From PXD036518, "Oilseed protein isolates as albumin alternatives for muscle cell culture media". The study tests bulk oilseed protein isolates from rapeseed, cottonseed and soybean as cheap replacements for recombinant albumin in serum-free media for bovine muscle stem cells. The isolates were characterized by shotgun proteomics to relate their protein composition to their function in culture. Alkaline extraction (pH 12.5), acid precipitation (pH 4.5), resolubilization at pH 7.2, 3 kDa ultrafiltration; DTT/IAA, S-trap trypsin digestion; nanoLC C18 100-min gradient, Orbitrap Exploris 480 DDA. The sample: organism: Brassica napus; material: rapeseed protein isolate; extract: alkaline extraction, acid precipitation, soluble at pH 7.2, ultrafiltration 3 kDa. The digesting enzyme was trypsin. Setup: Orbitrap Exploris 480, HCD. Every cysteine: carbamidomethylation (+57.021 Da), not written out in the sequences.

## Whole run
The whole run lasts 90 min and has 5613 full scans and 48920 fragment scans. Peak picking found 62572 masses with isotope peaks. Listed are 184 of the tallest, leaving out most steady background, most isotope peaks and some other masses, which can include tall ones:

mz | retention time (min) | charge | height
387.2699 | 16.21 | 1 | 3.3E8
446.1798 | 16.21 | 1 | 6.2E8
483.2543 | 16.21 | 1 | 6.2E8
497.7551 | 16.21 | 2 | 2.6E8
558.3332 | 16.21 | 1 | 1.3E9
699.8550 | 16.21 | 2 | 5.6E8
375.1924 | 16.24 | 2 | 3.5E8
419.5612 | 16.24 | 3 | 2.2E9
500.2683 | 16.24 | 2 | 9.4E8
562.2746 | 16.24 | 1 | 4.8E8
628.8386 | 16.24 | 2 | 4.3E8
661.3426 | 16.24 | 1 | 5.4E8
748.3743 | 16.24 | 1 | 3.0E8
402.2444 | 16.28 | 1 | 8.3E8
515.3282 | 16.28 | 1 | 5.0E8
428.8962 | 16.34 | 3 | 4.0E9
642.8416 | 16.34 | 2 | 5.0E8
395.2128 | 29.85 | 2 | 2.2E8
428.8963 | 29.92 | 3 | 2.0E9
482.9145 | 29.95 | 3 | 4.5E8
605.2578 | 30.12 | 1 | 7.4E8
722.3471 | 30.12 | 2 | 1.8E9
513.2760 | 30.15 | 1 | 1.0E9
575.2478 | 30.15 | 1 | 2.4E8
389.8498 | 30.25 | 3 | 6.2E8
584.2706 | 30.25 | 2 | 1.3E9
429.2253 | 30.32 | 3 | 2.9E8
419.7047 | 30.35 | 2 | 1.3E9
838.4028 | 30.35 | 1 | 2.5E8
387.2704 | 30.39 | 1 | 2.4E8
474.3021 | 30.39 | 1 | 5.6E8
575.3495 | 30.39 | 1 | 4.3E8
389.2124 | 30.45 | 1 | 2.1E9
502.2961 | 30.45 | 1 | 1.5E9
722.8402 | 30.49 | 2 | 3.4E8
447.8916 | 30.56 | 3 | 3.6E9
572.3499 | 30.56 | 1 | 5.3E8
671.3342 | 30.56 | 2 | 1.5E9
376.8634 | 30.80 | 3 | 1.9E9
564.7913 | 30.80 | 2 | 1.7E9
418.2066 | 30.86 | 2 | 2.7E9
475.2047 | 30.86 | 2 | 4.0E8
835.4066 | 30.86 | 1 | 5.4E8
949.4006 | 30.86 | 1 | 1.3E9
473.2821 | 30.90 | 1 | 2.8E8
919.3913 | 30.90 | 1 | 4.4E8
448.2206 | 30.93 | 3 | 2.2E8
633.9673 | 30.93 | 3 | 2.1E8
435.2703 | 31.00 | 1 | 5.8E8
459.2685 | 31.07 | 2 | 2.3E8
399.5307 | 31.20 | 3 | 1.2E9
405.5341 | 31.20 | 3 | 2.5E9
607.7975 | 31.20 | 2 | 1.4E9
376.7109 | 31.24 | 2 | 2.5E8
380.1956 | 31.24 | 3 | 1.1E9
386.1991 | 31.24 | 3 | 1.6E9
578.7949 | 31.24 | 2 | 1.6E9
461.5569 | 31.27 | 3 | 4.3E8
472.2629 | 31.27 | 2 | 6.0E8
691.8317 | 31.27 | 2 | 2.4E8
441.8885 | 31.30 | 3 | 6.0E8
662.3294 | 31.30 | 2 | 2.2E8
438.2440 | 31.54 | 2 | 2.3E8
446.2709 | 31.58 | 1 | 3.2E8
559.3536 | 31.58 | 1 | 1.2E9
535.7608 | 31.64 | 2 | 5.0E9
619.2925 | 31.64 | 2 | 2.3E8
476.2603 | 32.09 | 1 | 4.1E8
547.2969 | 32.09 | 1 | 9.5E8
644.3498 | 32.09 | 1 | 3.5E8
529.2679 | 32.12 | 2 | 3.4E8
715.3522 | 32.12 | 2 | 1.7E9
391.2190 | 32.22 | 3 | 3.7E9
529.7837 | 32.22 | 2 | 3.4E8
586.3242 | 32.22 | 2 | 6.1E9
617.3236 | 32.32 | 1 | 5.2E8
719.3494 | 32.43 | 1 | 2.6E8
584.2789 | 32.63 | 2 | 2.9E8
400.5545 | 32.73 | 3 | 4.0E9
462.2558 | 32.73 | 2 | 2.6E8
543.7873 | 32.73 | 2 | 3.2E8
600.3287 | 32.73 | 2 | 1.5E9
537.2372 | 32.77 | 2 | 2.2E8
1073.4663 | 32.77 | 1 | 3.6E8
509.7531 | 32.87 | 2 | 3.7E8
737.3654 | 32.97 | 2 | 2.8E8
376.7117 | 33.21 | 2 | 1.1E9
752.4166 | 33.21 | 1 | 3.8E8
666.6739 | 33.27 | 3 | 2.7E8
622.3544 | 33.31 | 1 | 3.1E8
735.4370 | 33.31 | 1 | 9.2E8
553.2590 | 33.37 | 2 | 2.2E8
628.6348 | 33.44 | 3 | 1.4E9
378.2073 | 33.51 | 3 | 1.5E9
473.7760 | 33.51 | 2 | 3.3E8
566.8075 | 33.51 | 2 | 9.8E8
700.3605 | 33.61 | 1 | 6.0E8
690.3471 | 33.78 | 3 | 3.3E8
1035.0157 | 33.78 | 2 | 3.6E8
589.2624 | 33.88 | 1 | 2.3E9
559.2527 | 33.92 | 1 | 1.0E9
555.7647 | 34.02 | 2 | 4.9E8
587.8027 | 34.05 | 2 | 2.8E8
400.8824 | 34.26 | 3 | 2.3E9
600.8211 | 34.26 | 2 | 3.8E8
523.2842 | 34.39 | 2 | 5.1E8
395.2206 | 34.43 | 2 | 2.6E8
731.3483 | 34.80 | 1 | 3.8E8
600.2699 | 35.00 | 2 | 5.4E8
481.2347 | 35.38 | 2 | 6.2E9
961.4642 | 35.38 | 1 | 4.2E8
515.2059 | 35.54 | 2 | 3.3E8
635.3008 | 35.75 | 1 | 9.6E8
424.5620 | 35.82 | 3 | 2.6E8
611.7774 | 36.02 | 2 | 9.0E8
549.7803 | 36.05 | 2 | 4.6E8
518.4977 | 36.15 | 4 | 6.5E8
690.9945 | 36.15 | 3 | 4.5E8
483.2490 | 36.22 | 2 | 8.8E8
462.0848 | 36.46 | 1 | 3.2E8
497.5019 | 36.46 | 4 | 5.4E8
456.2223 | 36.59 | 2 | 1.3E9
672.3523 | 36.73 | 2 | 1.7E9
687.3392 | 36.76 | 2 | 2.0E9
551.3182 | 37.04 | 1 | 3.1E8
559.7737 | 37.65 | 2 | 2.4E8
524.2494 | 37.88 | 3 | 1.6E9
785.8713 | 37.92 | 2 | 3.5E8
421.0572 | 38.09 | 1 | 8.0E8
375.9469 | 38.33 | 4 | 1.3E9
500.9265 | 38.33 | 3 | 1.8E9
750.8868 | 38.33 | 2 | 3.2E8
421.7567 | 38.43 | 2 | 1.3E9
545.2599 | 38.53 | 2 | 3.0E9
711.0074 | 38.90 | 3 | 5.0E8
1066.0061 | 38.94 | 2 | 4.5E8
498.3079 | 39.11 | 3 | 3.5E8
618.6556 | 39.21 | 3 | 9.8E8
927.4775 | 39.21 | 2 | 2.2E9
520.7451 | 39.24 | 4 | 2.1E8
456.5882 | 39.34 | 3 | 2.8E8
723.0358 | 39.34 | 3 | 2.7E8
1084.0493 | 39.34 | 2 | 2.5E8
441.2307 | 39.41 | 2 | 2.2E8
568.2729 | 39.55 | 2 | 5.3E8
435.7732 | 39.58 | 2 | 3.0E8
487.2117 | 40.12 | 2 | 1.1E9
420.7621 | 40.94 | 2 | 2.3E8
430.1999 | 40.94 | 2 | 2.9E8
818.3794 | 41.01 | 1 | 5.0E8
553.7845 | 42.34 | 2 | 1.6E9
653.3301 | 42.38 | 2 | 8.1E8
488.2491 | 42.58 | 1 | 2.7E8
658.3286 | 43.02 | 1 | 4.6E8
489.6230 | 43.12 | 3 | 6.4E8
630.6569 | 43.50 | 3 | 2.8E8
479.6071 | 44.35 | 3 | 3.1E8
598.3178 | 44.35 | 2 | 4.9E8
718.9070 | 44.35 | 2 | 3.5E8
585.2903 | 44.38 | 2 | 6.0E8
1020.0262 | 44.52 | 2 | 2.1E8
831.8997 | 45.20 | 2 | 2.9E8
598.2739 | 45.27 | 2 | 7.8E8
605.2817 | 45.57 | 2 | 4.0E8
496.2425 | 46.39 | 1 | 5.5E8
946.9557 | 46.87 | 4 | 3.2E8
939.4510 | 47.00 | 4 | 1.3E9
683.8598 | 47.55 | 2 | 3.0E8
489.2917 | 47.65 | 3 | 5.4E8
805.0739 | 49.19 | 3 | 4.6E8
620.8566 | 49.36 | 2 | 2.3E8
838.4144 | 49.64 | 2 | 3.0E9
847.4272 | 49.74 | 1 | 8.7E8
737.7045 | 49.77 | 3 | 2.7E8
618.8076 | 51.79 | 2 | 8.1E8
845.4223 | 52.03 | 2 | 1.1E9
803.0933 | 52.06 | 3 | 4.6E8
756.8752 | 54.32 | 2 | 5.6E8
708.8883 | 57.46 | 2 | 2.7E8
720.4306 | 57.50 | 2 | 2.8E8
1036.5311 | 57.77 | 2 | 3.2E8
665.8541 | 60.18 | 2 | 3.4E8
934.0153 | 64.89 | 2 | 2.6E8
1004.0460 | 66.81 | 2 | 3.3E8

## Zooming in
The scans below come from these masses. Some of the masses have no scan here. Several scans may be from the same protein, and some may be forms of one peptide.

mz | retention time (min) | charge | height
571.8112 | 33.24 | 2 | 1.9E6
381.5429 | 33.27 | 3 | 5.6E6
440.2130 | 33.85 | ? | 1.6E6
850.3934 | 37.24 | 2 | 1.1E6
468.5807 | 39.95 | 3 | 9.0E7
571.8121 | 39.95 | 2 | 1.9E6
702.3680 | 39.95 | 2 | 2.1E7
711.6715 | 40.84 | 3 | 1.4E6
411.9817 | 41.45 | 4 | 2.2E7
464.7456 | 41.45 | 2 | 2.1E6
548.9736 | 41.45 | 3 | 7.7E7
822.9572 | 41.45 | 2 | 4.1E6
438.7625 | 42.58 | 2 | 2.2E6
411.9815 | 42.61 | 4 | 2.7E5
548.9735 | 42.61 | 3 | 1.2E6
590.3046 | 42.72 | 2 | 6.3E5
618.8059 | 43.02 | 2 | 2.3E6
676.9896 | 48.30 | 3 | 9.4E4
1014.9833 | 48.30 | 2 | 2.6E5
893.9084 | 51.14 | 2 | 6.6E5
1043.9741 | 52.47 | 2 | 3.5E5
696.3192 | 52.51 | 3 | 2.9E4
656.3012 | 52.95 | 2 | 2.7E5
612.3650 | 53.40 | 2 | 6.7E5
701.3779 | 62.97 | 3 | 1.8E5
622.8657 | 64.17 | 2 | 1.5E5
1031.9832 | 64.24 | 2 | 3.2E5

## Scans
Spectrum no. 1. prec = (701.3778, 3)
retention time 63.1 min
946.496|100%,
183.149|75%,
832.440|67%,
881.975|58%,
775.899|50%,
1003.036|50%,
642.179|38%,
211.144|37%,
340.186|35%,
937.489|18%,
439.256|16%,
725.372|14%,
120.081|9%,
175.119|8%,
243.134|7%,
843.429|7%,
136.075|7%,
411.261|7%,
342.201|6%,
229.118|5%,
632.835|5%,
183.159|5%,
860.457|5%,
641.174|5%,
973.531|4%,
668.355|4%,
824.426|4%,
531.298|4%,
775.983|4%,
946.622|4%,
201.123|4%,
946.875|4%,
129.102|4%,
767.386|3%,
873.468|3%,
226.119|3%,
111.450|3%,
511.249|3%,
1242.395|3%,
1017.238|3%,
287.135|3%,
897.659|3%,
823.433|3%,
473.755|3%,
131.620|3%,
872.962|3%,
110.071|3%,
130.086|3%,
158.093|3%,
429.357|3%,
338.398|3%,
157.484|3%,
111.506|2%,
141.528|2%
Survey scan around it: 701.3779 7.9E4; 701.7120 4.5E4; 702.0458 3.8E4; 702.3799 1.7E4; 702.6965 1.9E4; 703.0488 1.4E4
Matched peaks: 946.50 -> y16++, 183.15 -> a2, 832.44 -> y14++, 881.98 -> y15++, 775.90 -> y13++, 1003.04 -> y17++, 211.14 -> b2, 340.19 -> b3, 937.49 -> y16-H2O++, 439.26 -> b4, 725.37 -> y12++, 175.12 -> y1, 243.13 -> int. LE, 843.43 -> y7-NH3, 136.08 -> Y immonium, 411.26 -> a4, 342.20 -> int. LEV, 229.12 -> int. EV, 632.84 -> y10++, 860.46 -> y7, 668.36 -> y11++, 531.30 -> y4, 201.12 -> int. IS, 767.39 -> y13-NH3++, 873.47 -> y15-NH3++, 287.14 -> int. TNA, 823.43 -> y14-H2O++, 872.96 -> y15-H2O++, 158.09 -> y1-NH3
Hits:
1) PLEVLTNAYQISLEEARR	confident
From: 11S globulin (BnaA08g13680D, A0A078FMU9)

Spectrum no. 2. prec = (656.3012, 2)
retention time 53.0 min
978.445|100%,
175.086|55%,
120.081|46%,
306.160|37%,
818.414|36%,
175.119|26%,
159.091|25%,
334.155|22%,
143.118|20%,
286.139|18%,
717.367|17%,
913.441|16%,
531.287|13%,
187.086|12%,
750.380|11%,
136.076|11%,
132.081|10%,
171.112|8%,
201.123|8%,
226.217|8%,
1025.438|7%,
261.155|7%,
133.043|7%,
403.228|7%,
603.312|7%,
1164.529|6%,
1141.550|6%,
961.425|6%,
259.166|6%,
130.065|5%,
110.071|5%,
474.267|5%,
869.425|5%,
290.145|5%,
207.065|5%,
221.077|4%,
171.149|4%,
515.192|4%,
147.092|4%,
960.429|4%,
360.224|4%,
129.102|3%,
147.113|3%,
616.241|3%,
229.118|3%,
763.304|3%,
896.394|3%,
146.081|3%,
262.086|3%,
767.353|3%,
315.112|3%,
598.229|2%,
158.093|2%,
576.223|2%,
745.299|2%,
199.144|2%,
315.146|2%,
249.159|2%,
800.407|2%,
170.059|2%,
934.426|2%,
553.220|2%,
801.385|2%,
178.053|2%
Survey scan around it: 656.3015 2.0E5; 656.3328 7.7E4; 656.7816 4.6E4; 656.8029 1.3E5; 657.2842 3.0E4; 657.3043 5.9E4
Matched peaks: 978.45 -> y7, 120.08 -> F immonium, 306.16 -> a2, 818.41 -> y6, 175.12 -> y1, 159.09 -> W immonium, 334.16 -> b2, 717.37 -> y5, 531.29 -> y4, 201.12 -> int. ID-CO, 133.04 -> C(cam) immonium, 403.23 -> y3, 1164.53 -> y8, 961.43 -> y7-NH3, 290.15 -> y2, 960.43 -> y7-H2O, 229.12 -> int. ID, 763.30 -> b5-H2O, 262.09 -> int. CT, 158.09 -> y1-NH3, 576.22 -> int. CTWQ, 315.15 -> int. WQ, 800.41 -> y6-H2O, 801.39 -> y6-NH3
Hits:
1) FWCTWQIDR	confident
From: BnaA09g26710D protein (BnaA09g26710D, A0A078GIL7)

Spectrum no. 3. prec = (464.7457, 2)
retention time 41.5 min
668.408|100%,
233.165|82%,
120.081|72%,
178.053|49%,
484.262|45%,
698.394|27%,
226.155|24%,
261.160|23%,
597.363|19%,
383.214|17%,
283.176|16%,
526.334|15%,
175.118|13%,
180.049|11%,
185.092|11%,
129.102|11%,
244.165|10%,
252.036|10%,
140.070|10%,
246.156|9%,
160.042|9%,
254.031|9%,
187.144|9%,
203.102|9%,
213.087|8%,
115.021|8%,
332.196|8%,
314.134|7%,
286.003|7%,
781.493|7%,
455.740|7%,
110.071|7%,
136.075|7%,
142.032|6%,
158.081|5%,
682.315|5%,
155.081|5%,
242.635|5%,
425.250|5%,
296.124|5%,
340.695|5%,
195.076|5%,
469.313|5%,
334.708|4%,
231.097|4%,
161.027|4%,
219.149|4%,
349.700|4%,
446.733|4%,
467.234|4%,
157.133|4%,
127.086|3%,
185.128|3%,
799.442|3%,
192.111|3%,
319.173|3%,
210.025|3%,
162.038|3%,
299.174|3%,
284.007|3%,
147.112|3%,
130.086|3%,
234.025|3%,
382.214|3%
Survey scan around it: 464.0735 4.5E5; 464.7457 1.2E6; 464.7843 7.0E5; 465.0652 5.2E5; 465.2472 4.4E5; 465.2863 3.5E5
Matched peaks: 484.26 -> y4, 698.39 -> y6, 383.21 -> y3, 175.12 -> y1, 246.16 -> y2, 203.10 -> a2, 213.09 -> b2-H2O, 314.13 -> b3-H2O, 455.74 -> precursor-H2O++, 110.07 -> H immonium, 242.64 -> y4++, 340.70 -> y6-H2O++, 231.10 -> b2, 349.70 -> y6++, 467.23 -> y4-NH3, 799.44 -> y7, 299.17 -> y5++
Hits:
1) ETTLTHAR	confident
From: 11S globulin (BnaA08g13680D, A0A078FMU9)

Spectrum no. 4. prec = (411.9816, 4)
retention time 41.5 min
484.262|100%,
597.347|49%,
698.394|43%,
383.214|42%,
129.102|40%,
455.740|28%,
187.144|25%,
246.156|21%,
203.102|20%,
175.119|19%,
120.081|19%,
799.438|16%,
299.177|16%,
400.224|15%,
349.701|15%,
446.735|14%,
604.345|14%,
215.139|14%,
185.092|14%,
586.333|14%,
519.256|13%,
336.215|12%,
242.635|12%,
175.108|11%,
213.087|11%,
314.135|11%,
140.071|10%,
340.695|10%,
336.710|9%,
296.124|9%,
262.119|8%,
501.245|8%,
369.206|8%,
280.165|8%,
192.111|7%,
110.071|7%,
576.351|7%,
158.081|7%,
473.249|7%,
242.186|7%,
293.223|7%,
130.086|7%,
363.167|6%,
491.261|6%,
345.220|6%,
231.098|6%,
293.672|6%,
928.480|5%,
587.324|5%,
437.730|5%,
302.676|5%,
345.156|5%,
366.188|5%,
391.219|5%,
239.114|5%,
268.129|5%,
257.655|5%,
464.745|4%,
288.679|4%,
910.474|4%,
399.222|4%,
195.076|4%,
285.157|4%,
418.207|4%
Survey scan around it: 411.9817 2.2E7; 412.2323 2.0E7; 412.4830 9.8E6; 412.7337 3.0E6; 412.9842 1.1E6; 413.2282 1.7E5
Against scan 3, the neutral mass is about 716.42 Da heavier. The two peak together, so the shorter may have broken off the longer in the ion source. The peaks in common include scan 3's y2, y3, y4, y4++, y5++, y6, y6++ and y7.
Matched peaks: 484.26 -> y4, 597.35 -> y5, 698.39 -> y6, 383.21 -> y3, 455.74 -> y8-H2O++, 187.14 -> int. TL-CO, 246.16 -> y2, 203.10 -> int. TT, 175.12 -> y1, 120.08 -> F immonium, 799.44 -> y7, 299.18 -> y5++, 400.22 -> y7++, 349.70 -> y6++, 604.35 -> b5, 215.14 -> int. TL, 185.09 -> int. TT-H2O, 586.33 -> b5-H2O, 242.64 -> y4++, 175.11 -> int. TT-CO, 213.09 -> int. ET-H2O, 340.70 -> y6-H2O++, 262.12 -> int. FN, 192.11 -> y3++, 110.07 -> H immonium, 576.35 -> a5, 242.19 -> b2, 363.17 -> int. FNT, 491.26 -> int. KFNT, 231.10 -> int. ET, 293.67 -> b5-H2O++, 928.48 -> y8, 587.32 -> b5-NH3, 302.68 -> b5++, 345.16 -> int. FNT-H2O, 366.19 -> y3-NH3, 391.22 -> y7-H2O++, 239.11 -> int. TH, 464.75 -> y8++, 910.47 -> y8-H2O
Hits:
1) IKFNTLETTLTHAR	confident
From: 11S globulin (BnaA08g13680D, A0A078FMU9)

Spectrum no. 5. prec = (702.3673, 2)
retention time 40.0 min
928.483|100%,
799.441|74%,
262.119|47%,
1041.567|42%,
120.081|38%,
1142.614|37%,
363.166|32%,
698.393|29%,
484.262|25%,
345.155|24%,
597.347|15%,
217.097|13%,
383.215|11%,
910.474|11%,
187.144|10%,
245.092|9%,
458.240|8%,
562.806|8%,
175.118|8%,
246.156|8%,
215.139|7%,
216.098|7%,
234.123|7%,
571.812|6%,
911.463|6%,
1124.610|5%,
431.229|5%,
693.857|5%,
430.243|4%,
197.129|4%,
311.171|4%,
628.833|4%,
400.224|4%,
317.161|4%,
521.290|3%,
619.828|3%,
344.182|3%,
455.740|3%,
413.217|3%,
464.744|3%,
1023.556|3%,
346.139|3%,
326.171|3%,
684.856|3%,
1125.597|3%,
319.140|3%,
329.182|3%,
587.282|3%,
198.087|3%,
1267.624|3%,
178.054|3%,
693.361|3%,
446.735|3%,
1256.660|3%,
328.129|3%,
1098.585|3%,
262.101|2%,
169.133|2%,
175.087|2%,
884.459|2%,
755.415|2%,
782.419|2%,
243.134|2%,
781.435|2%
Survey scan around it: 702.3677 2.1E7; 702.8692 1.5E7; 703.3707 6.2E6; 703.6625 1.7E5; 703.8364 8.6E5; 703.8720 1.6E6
Against scan 4, this peptide measures about 241.18 Da lighter. The peaks in common include that scan's y3, y4, y5, y6, y7, y7++, y8 and y8++. Moved by the same mass: that scan's b5 to 363.17 (b3 here).
Matched peaks: 928.48 -> y8, 799.44 -> y7, 262.12 -> b2, 1041.57 -> y9, 120.08 -> F immonium, 1142.61 -> y10, 363.17 -> b3, 698.39 -> y6, 484.26 -> y4, 345.16 -> b3-H2O, 597.35 -> y5, 383.22 -> y3, 910.47 -> y8-H2O, 187.14 -> int. TL-CO, 245.09 -> b2-NH3, 458.24 -> b4-H2O, 562.81 -> y10-H2O++, 175.12 -> y1, 246.16 -> y2, 215.14 -> int. TL, 216.10 -> int. NT, 234.12 -> a2, 571.81 -> y10++, 911.46 -> y8-NH3, 1124.61 -> y10-H2O, 693.86 -> precursor-NH3++, 197.13 -> int. TL-H2O, 311.17 -> int. NTL-H2O, 628.83 -> y11++, 400.22 -> y7++, 521.29 -> y9++, 619.83 -> y11-H2O++, 344.18 -> int. TLE, 455.74 -> y8-H2O++, 464.74 -> y8++, 1023.56 -> y9-H2O, 346.14 -> b3-NH3, 326.17 -> int. TLE-H2O, 1125.60 -> y10-NH3, 329.18 -> int. NTL, 587.28 -> b5-H2O, 198.09 -> int. NT-H2O, 693.36 -> precursor-H2O++, 1256.66 -> y11, 782.42 -> y7-NH3, 243.13 -> int. LE, 781.44 -> y7-H2O
Hits:
1) FNTLETTLTHAR	confident
From: 11S globulin (BnaA08g13680D, A0A078FMU9)

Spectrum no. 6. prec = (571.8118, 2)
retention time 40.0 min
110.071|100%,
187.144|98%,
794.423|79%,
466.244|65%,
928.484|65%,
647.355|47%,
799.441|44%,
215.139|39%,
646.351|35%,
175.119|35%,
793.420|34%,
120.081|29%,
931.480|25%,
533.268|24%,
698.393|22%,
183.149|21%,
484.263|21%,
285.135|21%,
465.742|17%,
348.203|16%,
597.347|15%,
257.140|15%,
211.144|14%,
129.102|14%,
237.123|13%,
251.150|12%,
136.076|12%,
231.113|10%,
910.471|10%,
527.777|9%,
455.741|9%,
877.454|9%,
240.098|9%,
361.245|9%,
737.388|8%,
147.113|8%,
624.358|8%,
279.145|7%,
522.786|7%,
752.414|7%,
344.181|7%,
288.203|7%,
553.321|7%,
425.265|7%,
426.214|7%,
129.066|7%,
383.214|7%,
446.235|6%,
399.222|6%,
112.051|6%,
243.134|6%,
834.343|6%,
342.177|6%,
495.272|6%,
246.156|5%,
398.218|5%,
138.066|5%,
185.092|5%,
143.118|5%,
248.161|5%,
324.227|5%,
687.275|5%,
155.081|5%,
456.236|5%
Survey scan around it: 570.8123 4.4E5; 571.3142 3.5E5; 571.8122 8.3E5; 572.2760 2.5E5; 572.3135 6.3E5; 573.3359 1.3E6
Relative to scan 3, the neutral mass is about 214.13 Da heavier. The peaks in common include scan 3's y1, y2, y3, y4, y6 and y7.
Matched peaks: 110.07 -> H immonium, 187.14 -> a2, 928.48 -> y8, 799.44 -> y7, 215.14 -> b2, 175.12 -> y1, 698.39 -> y6, 484.26 -> y4, 597.35 -> y5, 910.47 -> y8-H2O, 455.74 -> y8-H2O++, 344.18 -> b3, 383.21 -> y3, 243.13 -> int. LE, 246.16 -> y2, 456.24 -> y8-NH3++
Hits:
1) TLETTLTHAR	confident
From: 11S globulin (BnaA08g13680D, A0A078FMU9)

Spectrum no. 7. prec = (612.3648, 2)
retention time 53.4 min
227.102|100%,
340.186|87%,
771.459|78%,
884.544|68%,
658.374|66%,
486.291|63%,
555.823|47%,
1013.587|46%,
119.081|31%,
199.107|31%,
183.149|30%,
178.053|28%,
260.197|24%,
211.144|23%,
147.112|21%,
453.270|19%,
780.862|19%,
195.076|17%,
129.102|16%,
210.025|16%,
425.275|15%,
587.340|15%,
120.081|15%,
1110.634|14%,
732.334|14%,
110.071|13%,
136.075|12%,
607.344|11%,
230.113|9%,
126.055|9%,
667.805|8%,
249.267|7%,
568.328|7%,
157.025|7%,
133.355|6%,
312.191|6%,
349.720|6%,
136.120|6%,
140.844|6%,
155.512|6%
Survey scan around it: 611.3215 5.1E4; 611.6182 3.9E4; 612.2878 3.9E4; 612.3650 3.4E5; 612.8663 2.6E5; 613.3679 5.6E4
Matched peaks: 227.10 -> int. PE, 340.19 -> b3, 771.46 -> y7, 884.54 -> y8, 658.37 -> y6, 486.29 -> y4, 555.82 -> y10++, 1013.59 -> y9, 199.11 -> int. TP, 183.15 -> a2, 260.20 -> y2, 211.14 -> b2, 147.11 -> y1, 453.27 -> b4, 129.10 -> y1-H2O, 425.28 -> a4, 587.34 -> y5, 1110.63 -> y10, 312.19 -> a3
Hits:
1) LPEILATPELK	confident
From: BnaA09g26710D protein (BnaA09g26710D, A0A078GIL7)

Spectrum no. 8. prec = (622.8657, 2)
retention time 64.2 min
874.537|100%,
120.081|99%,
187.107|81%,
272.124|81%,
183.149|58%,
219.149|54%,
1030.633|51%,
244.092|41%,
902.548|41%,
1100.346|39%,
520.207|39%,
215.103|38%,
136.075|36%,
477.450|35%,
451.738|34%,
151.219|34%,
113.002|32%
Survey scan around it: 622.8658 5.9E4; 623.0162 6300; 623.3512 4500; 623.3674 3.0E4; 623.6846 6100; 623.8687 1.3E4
Matched peaks: 874.54 -> y8, 120.08 -> F immonium, 187.11 -> a2, 272.12 -> b3, 1030.63 -> y10, 215.10 -> b2
Hits:
1) DVGVPLVAFSLK	leaning
From: Glutamate decarboxylase (DARMORV10_A06P23070.1, A0A816SPT0), if the peptide is right

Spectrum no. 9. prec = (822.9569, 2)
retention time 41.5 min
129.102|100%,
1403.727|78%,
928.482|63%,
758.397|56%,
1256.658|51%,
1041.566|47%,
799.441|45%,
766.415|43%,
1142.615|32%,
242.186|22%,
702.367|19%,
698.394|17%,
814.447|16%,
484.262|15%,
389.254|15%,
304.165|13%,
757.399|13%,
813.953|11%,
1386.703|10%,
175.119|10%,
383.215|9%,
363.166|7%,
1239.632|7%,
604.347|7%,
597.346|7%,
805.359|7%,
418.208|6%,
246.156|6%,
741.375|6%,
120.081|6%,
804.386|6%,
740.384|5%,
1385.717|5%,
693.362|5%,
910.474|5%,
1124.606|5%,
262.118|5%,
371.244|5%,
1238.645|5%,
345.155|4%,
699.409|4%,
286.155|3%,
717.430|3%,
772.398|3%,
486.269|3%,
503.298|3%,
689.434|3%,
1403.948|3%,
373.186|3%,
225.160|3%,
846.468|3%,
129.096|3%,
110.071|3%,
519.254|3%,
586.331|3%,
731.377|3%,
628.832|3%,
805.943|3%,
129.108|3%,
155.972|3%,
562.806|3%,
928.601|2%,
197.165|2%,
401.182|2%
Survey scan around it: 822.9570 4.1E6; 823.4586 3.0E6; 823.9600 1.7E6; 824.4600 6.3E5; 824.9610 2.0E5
The same neutral mass as scan 4, in a different charge state and at about the same time. The peaks in common include that scan's y1, y2, y3, y4, y5, y6, y7 and y8.
Matched peaks: 1403.73 -> y12, 928.48 -> y8, 1256.66 -> y11, 1041.57 -> y9, 799.44 -> y7, 766.42 -> y13++, 1142.62 -> y10, 242.19 -> b2, 702.37 -> y12++, 698.39 -> y6, 814.45 -> precursor-NH3++, 484.26 -> y4, 389.25 -> b3, 813.95 -> precursor-H2O++, 1386.70 -> y12-NH3, 175.12 -> y1, 383.22 -> y3, 363.17 -> int. FNT, 1239.63 -> y11-NH3, 604.35 -> b5, 597.35 -> y5, 246.16 -> y2, 120.08 -> F immonium, 1385.72 -> y12-H2O, 693.36 -> y12-H2O++, 910.47 -> y8-H2O, 1124.61 -> y10-H2O, 262.12 -> int. FN, 371.24 -> b3-H2O, 1238.65 -> y11-H2O, 345.16 -> int. FNT-H2O, 717.43 -> b6, 486.27 -> b4-NH3, 503.30 -> b4, 689.43 -> a6, 225.16 -> b2-NH3, 846.47 -> b7, 110.07 -> H immonium, 586.33 -> b5-H2O, 628.83 -> y11++, 562.81 -> y10-H2O++
Hits:
1) IKFNTLETTLTHAR	confident
From: 11S globulin (BnaA08g13680D, A0A078FMU9)

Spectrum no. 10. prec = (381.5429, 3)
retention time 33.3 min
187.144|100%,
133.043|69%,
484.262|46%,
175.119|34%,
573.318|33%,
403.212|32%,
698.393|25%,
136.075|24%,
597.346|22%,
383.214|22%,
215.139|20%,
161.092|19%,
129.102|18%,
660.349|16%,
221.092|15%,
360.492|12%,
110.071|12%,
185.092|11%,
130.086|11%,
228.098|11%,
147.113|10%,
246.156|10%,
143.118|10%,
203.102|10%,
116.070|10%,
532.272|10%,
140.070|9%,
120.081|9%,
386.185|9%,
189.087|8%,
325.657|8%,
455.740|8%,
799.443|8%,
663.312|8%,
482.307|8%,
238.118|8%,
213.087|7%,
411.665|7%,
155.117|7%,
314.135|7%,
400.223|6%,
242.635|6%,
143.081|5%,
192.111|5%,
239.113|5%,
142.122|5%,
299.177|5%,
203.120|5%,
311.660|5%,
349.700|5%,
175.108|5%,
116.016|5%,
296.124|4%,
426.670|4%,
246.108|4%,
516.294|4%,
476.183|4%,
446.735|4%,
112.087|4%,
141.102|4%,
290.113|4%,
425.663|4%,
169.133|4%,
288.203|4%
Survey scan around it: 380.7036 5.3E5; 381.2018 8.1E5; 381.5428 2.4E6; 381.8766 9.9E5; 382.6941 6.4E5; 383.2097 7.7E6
Same neutral mass as scan 6, at another charge, but 7 min earlier. Shared peaks include scan 6's b2, y1, y2, y3, y4, y5, y6 and y7.
Matched peaks: 187.14 -> a2, 484.26 -> y4, 175.12 -> y1, 698.39 -> y6, 597.35 -> y5, 383.21 -> y3, 215.14 -> b2, 110.07 -> H immonium, 246.16 -> y2, 455.74 -> y8-H2O++, 799.44 -> y7, 400.22 -> y7++, 242.64 -> y4++, 192.11 -> y3++, 299.18 -> y5++, 349.70 -> y6++, 112.09 -> R-NH3 immonium
Hits:
1) TLETTLTHAR	confident
From: 11S globulin (BnaA08g13680D, A0A078FMU9)

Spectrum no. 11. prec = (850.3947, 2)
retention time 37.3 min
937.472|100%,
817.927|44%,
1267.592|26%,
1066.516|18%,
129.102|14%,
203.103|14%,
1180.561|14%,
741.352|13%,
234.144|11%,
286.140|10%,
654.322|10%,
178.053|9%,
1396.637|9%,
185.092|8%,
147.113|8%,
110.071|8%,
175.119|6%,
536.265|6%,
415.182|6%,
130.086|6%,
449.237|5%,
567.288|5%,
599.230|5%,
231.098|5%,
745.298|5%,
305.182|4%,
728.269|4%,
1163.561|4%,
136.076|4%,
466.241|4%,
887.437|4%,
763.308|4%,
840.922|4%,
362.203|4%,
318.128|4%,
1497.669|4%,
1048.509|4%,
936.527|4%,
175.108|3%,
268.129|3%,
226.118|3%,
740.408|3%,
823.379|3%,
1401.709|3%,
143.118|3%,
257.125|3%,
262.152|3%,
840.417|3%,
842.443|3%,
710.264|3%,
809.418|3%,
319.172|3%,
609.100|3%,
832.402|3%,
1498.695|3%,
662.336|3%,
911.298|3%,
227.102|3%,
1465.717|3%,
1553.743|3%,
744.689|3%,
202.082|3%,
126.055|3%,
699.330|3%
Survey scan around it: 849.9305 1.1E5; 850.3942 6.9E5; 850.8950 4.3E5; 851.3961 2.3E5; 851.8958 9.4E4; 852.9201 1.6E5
Matched peaks: 937.47 -> y9, 1267.59 -> y12, 1066.52 -> y10, 203.10 -> b2, 1180.56 -> y11, 741.35 -> y7, 286.14 -> b3-H2O, 654.32 -> y6, 1396.64 -> y13, 185.09 -> b2-H2O, 175.12 -> y1, 415.18 -> b4-H2O, 567.29 -> y5, 231.10 -> int. TE, 745.30 -> b7-H2O, 466.24 -> y4, 763.31 -> b7, 318.13 -> int. TES, 1497.67 -> y14, 1048.51 -> y10-H2O, 175.11 -> a2, 262.15 -> y2, 840.42 -> y8, 319.17 -> y3, 227.10 -> int. EP, 202.08 -> int. SN
Hits:
1) TTTESNEPVSSTFGSR	confident
From: Glutamate decarboxylase (DARMORV10_A06P23070.1, A0A816SPT0)

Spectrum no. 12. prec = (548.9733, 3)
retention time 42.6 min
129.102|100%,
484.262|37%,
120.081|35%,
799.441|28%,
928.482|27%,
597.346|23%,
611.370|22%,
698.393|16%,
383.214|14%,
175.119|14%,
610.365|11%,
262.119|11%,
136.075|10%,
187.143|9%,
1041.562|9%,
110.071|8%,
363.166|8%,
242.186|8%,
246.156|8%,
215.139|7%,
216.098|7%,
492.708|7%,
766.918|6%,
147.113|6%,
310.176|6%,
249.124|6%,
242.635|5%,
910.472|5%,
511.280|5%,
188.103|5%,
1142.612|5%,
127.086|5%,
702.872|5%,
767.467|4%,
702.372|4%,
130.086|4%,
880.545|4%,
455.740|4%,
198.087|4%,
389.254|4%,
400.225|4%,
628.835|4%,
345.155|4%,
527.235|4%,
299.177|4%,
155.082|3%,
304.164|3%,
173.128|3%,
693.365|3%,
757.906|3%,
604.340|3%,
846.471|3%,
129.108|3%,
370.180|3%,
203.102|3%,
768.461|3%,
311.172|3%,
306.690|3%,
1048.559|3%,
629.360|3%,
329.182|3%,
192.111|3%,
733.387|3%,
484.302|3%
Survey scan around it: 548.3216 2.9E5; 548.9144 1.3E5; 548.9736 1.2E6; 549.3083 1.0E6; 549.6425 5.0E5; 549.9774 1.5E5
Same neutral mass as scan 4, at another charge. The peaks in common include scan 4's y4, y4++, y5, y5++, y6, y7, y7++ and y8.
Matched peaks: 484.26 -> y4, 120.08 -> F immonium, 799.44 -> y7, 928.48 -> y8, 597.35 -> y5, 698.39 -> y6, 383.21 -> y3, 175.12 -> y1, 262.12 -> int. FN, 187.14 -> int. TL-CO, 1041.56 -> y9, 110.07 -> H immonium, 363.17 -> int. FNT, 242.19 -> b2, 246.16 -> y2, 215.14 -> int. TL, 216.10 -> int. NT, 242.64 -> y4++, 910.47 -> y8-H2O, 511.28 -> y13+++, 188.10 -> int. NT-CO, 1142.61 -> y10, 702.87 -> y12++ M+1, 702.37 -> y12++, 455.74 -> y8-H2O++, 198.09 -> int. NT-H2O, 389.25 -> b3, 400.23 -> y7++, 628.84 -> y11++, 345.16 -> int. FNT-H2O, 299.18 -> y5++, 693.37 -> y12-H2O++, 757.91 -> y13-NH3++, 604.34 -> b5, 846.47 -> b7, 203.10 -> int. TT, 311.17 -> int. NTL-H2O, 1048.56 -> b9, 329.18 -> int. NTL, 192.11 -> y3++
Hits:
1) IKFNTLETTLTHAR	confident
From: 11S globulin (BnaA08g13680D, A0A078FMU9)

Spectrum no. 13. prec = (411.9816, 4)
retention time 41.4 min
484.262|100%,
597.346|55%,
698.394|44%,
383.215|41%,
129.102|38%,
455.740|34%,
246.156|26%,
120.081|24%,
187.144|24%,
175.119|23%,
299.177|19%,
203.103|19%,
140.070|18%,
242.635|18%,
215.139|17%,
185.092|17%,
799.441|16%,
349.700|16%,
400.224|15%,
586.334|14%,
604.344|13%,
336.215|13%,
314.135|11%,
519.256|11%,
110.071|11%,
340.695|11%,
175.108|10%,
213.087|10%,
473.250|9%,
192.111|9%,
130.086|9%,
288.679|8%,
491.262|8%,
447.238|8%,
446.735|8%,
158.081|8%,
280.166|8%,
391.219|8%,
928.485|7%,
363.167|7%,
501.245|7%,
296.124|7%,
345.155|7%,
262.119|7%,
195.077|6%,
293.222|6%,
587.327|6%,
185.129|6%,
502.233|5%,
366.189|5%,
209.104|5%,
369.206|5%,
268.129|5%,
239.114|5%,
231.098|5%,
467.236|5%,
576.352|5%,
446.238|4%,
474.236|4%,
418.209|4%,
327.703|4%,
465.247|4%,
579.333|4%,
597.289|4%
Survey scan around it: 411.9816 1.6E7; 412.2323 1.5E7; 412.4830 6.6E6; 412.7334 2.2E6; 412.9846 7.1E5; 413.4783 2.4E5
Same precursor as scan 4 and at about the same time. The peaks in common include that scan's y4++, y5, y5++, y6, y6++, y7, y7++ and y8.
Matched peaks: 484.26 -> y4, 597.35 -> y5, 698.39 -> y6, 383.22 -> y3, 455.74 -> y8-H2O++, 246.16 -> y2, 120.08 -> F immonium, 187.14 -> int. TL-CO, 175.12 -> y1, 299.18 -> y5++, 203.10 -> int. TT, 242.64 -> y4++, 215.14 -> int. TL, 185.09 -> int. TT-H2O, 799.44 -> y7, 349.70 -> y6++, 400.22 -> y7++, 586.33 -> b5-H2O, 604.34 -> b5, 110.07 -> H immonium, 340.70 -> y6-H2O++, 175.11 -> int. TT-CO, 213.09 -> int. ET-H2O, 192.11 -> y3++, 491.26 -> int. KFNT, 391.22 -> y7-H2O++, 928.49 -> y8, 363.17 -> int. FNT, 345.16 -> int. FNT-H2O, 262.12 -> int. FN, 366.19 -> y3-NH3, 209.10 -> int. HA, 239.11 -> int. TH, 231.10 -> int. ET, 467.24 -> y4-NH3, 576.35 -> a5, 579.33 -> y5-H2O
Hits:
1) IKFNTLETTLTHAR	confident
From: 11S globulin (BnaA08g13680D, A0A078FMU9)

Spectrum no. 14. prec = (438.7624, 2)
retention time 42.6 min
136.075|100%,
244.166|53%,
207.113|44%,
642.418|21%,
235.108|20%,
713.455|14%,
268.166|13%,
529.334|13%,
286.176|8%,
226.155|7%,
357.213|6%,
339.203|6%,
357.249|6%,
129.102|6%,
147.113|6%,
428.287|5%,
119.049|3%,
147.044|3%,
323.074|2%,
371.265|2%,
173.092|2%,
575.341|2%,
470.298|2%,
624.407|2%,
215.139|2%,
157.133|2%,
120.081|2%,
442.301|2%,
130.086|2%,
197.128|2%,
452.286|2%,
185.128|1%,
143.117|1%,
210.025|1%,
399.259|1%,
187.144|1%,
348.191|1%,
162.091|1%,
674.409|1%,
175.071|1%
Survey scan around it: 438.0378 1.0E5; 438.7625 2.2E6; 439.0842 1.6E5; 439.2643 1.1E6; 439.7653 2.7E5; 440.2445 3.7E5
Matched peaks: 136.08 -> Y immonium, 244.17 -> y2, 207.11 -> a2, 642.42 -> y6, 235.11 -> b2, 713.46 -> y7, 268.17 -> int. ALT-H2O, 529.33 -> y5, 286.18 -> int. ALT, 226.16 -> y2-H2O, 357.21 -> int. ALTA, 357.25 -> y3, 129.10 -> y1-H2O, 147.11 -> y1, 428.29 -> y4, 173.09 -> int. TA, 624.41 -> y6-H2O, 215.14 -> int. LT, 157.13 -> int. AL-CO, 130.09 -> y1-NH3, 197.13 -> int. LT-H2O, 185.13 -> int. AL, 399.26 -> int. LTAL, 187.14 -> int. LT-CO, 348.19 -> b3
Hits:
1) YALTALPK	confident
From: Glutamate decarboxylase (DARMORV10_A06P23070.1, A0A816SPT0)

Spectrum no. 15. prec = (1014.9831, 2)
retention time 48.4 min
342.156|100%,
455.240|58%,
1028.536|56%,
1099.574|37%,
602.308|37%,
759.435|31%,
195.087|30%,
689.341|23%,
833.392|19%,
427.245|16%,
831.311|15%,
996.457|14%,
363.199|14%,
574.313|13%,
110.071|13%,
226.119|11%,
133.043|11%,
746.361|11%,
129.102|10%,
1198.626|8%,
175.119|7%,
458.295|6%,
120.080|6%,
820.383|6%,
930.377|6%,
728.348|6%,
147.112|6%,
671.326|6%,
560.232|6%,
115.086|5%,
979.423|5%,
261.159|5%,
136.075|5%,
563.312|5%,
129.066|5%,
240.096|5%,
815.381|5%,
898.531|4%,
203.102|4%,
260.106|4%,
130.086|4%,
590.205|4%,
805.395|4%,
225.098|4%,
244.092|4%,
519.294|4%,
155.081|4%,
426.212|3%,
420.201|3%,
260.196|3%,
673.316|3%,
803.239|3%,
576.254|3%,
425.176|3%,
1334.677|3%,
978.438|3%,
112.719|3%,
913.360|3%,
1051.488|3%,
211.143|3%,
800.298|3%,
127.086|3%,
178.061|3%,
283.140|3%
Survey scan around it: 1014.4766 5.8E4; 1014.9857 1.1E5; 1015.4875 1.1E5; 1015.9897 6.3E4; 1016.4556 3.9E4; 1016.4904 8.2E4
Matched peaks: 1028.54 -> y10, 1099.57 -> y11, 759.44 -> y7, 831.31 -> b8, 363.20 -> y3, 226.12 -> int. APG, 175.12 -> y1, 930.38 -> b9, 563.31 -> y5, 913.36 -> b9-NH3
Hits:
1) [Acetyl]-ASSGDENQVAPGDPVTVSTR	fairly confident
From: BnaA09g26710D protein (BnaA09g26710D, A0A078GIL7)

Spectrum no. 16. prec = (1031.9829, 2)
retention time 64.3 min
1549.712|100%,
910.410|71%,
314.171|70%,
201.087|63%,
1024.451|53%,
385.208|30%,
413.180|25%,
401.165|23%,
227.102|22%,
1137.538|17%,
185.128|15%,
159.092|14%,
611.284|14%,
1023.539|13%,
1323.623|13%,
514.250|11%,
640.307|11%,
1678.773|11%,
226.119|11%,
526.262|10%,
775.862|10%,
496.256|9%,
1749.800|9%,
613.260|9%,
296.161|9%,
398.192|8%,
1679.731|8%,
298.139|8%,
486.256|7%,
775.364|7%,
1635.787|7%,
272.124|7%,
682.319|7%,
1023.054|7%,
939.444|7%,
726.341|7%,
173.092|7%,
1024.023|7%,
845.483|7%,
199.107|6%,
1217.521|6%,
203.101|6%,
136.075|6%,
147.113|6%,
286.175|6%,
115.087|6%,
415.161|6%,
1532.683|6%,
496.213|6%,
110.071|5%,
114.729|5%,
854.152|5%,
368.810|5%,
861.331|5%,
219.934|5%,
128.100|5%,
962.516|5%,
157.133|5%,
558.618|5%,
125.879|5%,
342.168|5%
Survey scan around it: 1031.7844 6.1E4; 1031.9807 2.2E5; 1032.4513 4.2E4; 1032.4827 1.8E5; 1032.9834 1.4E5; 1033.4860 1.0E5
Matched peaks: 1549.71 -> y12, 910.41 -> y7, 314.17 -> b3, 201.09 -> b2, 1024.45 -> y8, 385.21 -> b4, 413.18 -> int. PEW, 227.10 -> int. EP, 1137.54 -> y9, 185.13 -> int. IA, 159.09 -> W immonium, 611.28 -> y4, 1323.62 -> y10, 514.25 -> b5, 640.31 -> int. PEWIN, 1678.77 -> y13, 526.26 -> int. PEWI, 775.86 -> y12++ M+1, 496.26 -> y3, 1749.80 -> y14, 296.16 -> b3-H2O, 298.14 -> int. AEP, 486.26 -> a5, 775.36 -> y12++, 682.32 -> y5, 173.09 -> a2, 199.11 -> int. EP-CO, 136.08 -> Y immonium, 147.11 -> y1, 286.18 -> a3, 415.16 -> int. PMAD, 1532.68 -> y12-NH3, 157.13 -> int. IA-CO
Hits:
1) AEIAEPEWINPMADYWK	confident
From: BnaA09g26710D protein (BnaA09g26710D, A0A078GIL7)

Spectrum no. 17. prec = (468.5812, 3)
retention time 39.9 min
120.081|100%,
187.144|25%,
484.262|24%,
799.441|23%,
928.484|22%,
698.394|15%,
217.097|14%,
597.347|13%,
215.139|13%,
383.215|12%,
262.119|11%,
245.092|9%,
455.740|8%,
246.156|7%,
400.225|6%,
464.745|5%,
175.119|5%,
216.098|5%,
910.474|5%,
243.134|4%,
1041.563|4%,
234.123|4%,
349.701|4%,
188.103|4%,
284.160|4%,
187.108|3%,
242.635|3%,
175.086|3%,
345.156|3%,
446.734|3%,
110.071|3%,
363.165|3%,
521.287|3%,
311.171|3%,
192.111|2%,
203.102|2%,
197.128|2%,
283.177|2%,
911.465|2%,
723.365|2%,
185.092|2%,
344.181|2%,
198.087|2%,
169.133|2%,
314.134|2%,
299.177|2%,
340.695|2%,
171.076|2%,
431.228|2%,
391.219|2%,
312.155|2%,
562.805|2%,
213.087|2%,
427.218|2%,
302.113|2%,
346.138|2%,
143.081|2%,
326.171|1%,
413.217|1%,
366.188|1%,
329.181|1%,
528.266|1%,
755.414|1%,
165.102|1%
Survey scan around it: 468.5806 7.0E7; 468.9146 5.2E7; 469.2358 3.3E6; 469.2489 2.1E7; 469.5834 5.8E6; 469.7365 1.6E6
Same neutral mass as scan 5, in a different charge state and at about the same time. The peaks in common include scan 5's y5, y6, y7, y7++, y8, y8++, y9 and y9++.
Matched peaks: 120.08 -> F immonium, 187.14 -> int. TL-CO, 484.26 -> y4, 799.44 -> y7, 928.48 -> y8, 698.39 -> y6, 597.35 -> y5, 215.14 -> int. TL, 383.22 -> y3, 262.12 -> b2, 245.09 -> b2-NH3, 455.74 -> y8-H2O++, 246.16 -> y2, 400.23 -> y7++, 464.75 -> y8++, 175.12 -> y1, 216.10 -> int. NT, 910.47 -> y8-H2O, 243.13 -> int. LE, 1041.56 -> y9, 234.12 -> a2, 349.70 -> y6++, 188.10 -> int. NT-CO, 242.64 -> y4++, 345.16 -> b3-H2O, 110.07 -> H immonium, 363.17 -> b3, 521.29 -> y9++, 311.17 -> int. NTL-H2O, 192.11 -> y3++, 203.10 -> int. TT, 197.13 -> int. TL-H2O, 911.47 -> y8-NH3, 185.09 -> int. TT-H2O, 344.18 -> int. TLE, 198.09 -> int. NT-H2O, 299.18 -> y5++, 340.70 -> y6-H2O++, 391.22 -> y7-H2O++, 562.81 -> y10-H2O++, 346.14 -> b3-NH3, 326.17 -> int. TLE-H2O, 366.19 -> y3-NH3, 329.18 -> int. NTL
Hits:
1) FNTLETTLTHAR	confident
From: 11S globulin (BnaA08g13680D, A0A078FMU9)

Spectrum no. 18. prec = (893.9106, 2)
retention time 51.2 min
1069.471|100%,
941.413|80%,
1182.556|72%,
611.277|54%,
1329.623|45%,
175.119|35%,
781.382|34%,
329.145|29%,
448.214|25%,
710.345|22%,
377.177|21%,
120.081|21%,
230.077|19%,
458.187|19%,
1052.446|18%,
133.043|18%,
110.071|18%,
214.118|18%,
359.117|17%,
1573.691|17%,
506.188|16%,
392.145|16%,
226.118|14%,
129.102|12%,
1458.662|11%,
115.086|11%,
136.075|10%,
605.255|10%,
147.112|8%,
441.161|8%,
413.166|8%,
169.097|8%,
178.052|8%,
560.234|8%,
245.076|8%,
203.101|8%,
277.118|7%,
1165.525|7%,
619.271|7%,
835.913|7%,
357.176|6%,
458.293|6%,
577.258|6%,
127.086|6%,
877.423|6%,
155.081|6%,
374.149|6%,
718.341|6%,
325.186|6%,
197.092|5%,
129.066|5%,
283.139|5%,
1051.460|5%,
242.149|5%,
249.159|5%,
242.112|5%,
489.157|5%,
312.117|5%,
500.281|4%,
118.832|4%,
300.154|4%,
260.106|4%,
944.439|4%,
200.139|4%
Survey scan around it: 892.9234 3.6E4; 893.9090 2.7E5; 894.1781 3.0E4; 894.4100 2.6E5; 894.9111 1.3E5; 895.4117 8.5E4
Matched peaks: 1069.47 -> y9, 941.41 -> y8, 1182.56 -> y10, 611.28 -> y5, 1329.62 -> y11, 175.12 -> y1, 781.38 -> y7, 329.15 -> b3, 448.21 -> y4, 710.35 -> y6, 377.18 -> y3, 120.08 -> F immonium, 230.08 -> int. ND, 458.19 -> b4, 1052.45 -> y9-NH3, 133.04 -> C(cam) immonium, 214.12 -> b2, 359.12 -> int. NDE, 1573.69 -> y13, 506.19 -> int. NDEF, 392.15 -> int. DEF, 1458.66 -> y12, 136.08 -> Y immonium, 605.26 -> b5, 441.16 -> b4-NH3, 245.08 -> int. DE, 277.12 -> int. EF, 1165.53 -> y10-NH3, 577.26 -> a5, 718.34 -> b6, 197.09 -> b2-NH3, 1051.46 -> y9-H2O, 242.15 -> int. LQ, 312.12 -> b3-NH3
Hits:
1) VNDEFLQCAVYASDR	confident
From: BnaA09g26710D protein (BnaA09g26710D, A0A078GIL7)

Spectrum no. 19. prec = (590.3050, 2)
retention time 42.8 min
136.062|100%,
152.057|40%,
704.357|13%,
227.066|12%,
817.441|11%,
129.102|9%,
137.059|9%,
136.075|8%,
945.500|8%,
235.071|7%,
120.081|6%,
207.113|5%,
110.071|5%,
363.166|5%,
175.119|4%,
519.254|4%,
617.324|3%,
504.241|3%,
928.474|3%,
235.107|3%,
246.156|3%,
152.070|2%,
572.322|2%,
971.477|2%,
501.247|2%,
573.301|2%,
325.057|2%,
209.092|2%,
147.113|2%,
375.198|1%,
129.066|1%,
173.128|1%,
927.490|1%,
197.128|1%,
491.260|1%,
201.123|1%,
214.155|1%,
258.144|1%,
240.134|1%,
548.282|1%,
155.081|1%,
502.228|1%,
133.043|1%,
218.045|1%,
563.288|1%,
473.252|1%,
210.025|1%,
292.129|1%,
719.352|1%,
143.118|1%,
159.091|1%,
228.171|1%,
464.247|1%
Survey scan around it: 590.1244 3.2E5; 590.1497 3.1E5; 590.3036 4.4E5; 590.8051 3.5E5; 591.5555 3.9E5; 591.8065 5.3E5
Matched peaks: 704.36 -> y6, 817.44 -> y7, 136.08 -> Y immonium, 945.50 -> y8, 207.11 -> a2, 363.17 -> b3, 175.12 -> y1, 617.32 -> y5, 504.24 -> y4, 928.47 -> y8-NH3, 235.11 -> b2, 246.16 -> y2, 375.20 -> y3, 927.49 -> y8-H2O, 473.25 -> y8++, 464.25 -> y8-H2O++
Hits:
1) AYQISLEEAR	confident
From: 11S globulin (BnaA08g13680D, A0A078FMU9)

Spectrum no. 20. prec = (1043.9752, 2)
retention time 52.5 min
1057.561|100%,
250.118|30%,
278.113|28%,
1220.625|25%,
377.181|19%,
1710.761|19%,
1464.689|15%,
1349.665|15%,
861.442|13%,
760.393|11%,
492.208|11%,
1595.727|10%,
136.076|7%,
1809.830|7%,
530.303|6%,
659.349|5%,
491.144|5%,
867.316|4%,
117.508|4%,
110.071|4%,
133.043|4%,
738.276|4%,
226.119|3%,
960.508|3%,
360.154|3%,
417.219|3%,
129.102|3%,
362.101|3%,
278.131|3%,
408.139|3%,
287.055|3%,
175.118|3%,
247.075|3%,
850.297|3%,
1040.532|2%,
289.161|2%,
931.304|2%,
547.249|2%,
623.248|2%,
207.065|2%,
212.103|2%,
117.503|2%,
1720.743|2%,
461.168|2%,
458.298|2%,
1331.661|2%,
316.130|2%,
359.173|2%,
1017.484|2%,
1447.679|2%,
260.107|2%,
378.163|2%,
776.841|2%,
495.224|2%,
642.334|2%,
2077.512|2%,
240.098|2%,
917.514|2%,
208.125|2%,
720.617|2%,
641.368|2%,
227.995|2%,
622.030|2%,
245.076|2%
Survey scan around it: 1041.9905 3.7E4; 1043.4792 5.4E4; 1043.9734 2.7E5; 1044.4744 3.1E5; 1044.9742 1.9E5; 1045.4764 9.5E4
Matched peaks: 1057.56 -> y9, 250.12 -> a2, 278.11 -> b2, 1220.63 -> y10, 377.18 -> b3, 1710.76 -> y14, 1464.69 -> y12, 1349.67 -> y11, 861.44 -> y7, 760.39 -> y6, 492.21 -> b4, 1595.73 -> y13, 136.08 -> Y immonium, 1809.83 -> y15, 530.30 -> y4, 659.35 -> y5, 491.14 -> int. DMDE, 867.32 -> b7, 738.28 -> b6, 960.51 -> y8, 360.15 -> b3-NH3, 417.22 -> y3, 362.10 -> int. DMD, 408.14 -> int. DEY, 175.12 -> y1, 247.08 -> int. DM, 850.30 -> b7-NH3, 1040.53 -> y9-NH3, 289.16 -> y2, 623.25 -> b5, 461.17 -> int. VDMD, 1331.66 -> y11-H2O, 359.17 -> b3-H2O, 1447.68 -> y12-NH3, 378.16 -> int. YVD, 245.08 -> int. DE
Hits:
1) NYVDMDEYPVTTELQNR	confident
From: Glutamate decarboxylase (DARMORV10_A06P23070.1, A0A816SPT0)

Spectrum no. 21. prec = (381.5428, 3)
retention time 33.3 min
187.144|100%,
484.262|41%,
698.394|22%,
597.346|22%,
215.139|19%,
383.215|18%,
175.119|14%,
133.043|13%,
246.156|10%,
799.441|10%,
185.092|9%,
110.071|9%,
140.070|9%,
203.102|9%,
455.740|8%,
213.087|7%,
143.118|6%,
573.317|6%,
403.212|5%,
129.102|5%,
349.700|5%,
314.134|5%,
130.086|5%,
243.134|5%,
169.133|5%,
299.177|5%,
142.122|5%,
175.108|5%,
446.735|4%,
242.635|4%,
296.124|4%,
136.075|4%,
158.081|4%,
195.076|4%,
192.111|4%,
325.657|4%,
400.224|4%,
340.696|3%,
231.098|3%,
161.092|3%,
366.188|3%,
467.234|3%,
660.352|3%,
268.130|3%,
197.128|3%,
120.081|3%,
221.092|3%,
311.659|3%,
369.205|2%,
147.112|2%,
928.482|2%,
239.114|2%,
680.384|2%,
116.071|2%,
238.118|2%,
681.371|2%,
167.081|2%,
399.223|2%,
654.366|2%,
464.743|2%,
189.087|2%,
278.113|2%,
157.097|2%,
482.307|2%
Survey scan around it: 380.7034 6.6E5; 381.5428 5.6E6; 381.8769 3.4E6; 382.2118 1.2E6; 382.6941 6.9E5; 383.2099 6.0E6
Same precursor as scan 10 and at about the same time. Recurring here: scan 10's y4, y4++, y5, y5++, y6, y6++, y7 and y7++.
Matched peaks: 187.14 -> a2, 484.26 -> y4, 698.39 -> y6, 597.35 -> y5, 215.14 -> b2, 383.22 -> y3, 175.12 -> y1, 246.16 -> y2, 799.44 -> y7, 185.09 -> int. TT-H2O, 110.07 -> H immonium, 203.10 -> int. TT, 455.74 -> y8-H2O++, 213.09 -> int. ET-H2O, 349.70 -> y6++, 243.13 -> int. LE, 299.18 -> y5++, 175.11 -> int. TT-CO, 242.64 -> y4++, 192.11 -> y3++, 400.22 -> y7++, 340.70 -> y6-H2O++, 231.10 -> int. ET, 366.19 -> y3-NH3, 467.23 -> y4-NH3, 197.13 -> b2-H2O, 928.48 -> y8, 239.11 -> int. TH, 680.38 -> y6-H2O, 681.37 -> y6-NH3, 464.74 -> y8++
Hits:
1) TLETTLTHAR	confident
From: 11S globulin (BnaA08g13680D, A0A078FMU9)

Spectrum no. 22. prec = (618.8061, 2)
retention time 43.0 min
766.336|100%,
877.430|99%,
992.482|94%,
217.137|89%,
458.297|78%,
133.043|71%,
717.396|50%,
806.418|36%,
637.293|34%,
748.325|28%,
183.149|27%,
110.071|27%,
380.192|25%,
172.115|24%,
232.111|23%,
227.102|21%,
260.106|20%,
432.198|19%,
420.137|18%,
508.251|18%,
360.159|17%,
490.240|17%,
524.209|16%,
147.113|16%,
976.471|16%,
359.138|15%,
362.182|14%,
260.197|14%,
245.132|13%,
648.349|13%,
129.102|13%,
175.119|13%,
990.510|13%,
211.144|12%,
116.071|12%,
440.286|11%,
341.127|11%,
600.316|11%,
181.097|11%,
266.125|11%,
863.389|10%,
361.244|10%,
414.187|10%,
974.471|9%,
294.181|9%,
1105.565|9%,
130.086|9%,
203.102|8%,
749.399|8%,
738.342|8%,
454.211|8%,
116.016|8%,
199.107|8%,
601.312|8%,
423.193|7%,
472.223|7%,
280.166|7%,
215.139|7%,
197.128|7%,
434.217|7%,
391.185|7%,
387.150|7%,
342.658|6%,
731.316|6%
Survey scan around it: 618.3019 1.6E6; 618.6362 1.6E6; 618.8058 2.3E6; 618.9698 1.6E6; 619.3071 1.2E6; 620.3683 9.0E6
Matched peaks: 992.48 -> y9, 217.14 -> a2, 806.42 -> y7, 360.16 -> b3, 245.13 -> b2, 648.35 -> y5, 175.12 -> y1, 974.47 -> y9-H2O, 1105.57 -> y10, 749.40 -> y6, 434.22 -> y3
Hits:
1) MIDAGTTIMQR	confident
From: BnaA09g26710D protein (BnaA09g26710D, A0A078GIL7)

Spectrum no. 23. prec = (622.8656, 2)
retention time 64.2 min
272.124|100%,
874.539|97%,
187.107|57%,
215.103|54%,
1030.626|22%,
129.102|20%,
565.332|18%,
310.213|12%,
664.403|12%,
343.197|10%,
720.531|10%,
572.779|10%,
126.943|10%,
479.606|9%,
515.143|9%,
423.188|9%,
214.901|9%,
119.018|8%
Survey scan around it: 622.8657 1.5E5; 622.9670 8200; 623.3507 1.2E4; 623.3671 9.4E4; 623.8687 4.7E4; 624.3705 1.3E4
Matched peaks: 272.12 -> b3, 874.54 -> y8, 187.11 -> a2, 215.10 -> b2, 1030.63 -> y10, 129.10 -> y1-H2O, 565.33 -> y5, 310.21 -> int. VPL, 664.40 -> y6
Hits:
1) DVGVPLVAFSLK	fairly confident
From: Glutamate decarboxylase (DARMORV10_A06P23070.1, A0A816SPT0)

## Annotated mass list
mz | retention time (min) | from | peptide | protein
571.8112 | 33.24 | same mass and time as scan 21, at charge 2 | TLETTLTHAR | 11S globulin (A0A078FMU9)
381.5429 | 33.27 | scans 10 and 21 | TLETTLTHAR | 11S globulin (A0A078FMU9)
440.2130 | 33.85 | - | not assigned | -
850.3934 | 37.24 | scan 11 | TTTESNEPVSSTFGSR | Glutamate decarboxylase (A0A816SPT0)
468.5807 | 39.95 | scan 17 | FNTLETTLTHAR | 11S globulin (A0A078FMU9)
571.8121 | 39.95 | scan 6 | TLETTLTHAR | 11S globulin (A0A078FMU9)
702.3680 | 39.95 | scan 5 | FNTLETTLTHAR | 11S globulin (A0A078FMU9)
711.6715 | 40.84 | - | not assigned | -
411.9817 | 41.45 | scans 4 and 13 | IKFNTLETTLTHAR | 11S globulin (A0A078FMU9)
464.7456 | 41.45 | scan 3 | ETTLTHAR | 11S globulin (A0A078FMU9)
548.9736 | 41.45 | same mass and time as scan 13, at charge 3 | IKFNTLETTLTHAR | 11S globulin (A0A078FMU9)
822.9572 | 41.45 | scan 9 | IKFNTLETTLTHAR | 11S globulin (A0A078FMU9)
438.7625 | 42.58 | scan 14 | YALTALPK | Glutamate decarboxylase (A0A816SPT0)
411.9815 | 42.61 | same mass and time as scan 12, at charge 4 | IKFNTLETTLTHAR | 11S globulin (A0A078FMU9)
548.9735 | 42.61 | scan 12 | IKFNTLETTLTHAR | 11S globulin (A0A078FMU9)
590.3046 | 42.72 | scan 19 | AYQISLEEAR | 11S globulin (A0A078FMU9)
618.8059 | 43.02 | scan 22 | MIDAGTTIMQR | BnaA09g26710D protein (A0A078GIL7)
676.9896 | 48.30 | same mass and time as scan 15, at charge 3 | [Acetyl]-ASSGDENQVAPGDPVTVSTR | BnaA09g26710D protein (A0A078GIL7)
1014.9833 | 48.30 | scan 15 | [Acetyl]-ASSGDENQVAPGDPVTVSTR | BnaA09g26710D protein (A0A078GIL7)
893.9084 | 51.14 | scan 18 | VNDEFLQCAVYASDR | BnaA09g26710D protein (A0A078GIL7)
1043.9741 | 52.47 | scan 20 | NYVDMDEYPVTTELQNR | Glutamate decarboxylase (A0A816SPT0)
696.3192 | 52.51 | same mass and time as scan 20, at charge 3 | NYVDMDEYPVTTELQNR | Glutamate decarboxylase (A0A816SPT0)
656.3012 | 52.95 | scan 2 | FWCTWQIDR | BnaA09g26710D protein (A0A078GIL7)
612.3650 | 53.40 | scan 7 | LPEILATPELK | BnaA09g26710D protein (A0A078GIL7)
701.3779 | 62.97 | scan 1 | PLEVLTNAYQISLEEARR | 11S globulin (A0A078FMU9)
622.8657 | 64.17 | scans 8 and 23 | DVGVPLVAFSLK | Glutamate decarboxylase (A0A816SPT0)
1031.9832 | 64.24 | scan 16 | AEIAEPEWINPMADYWK | BnaA09g26710D protein (A0A078GIL7)

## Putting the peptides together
- Scans 1, 3, 4, 5, 6, 9, 10, 12, 13, 17, 19 and 21: 6 peptides of 11S globulin (BnaA08g13680D, A0A078FMU9). These scans cover residues 449-480 of its 493 residues.
- Scans 2, 7, 15, 16, 18 and 22: 6 peptides of BnaA09g26710D protein (BnaA09g26710D, A0A078GIL7). These scans cover residues 2-32, 66-80, 125-135, 144-152 and 195-211 of its 233 residues.
- Scans 11, 14, 20 and 23: 4 peptides of Glutamate decarboxylase (DARMORV10_A06P23070.1, A0A816SPT0). These scans cover residues 6-29, 83-99 and 370-381 of its 494 residues. Scan 8 may belong here too.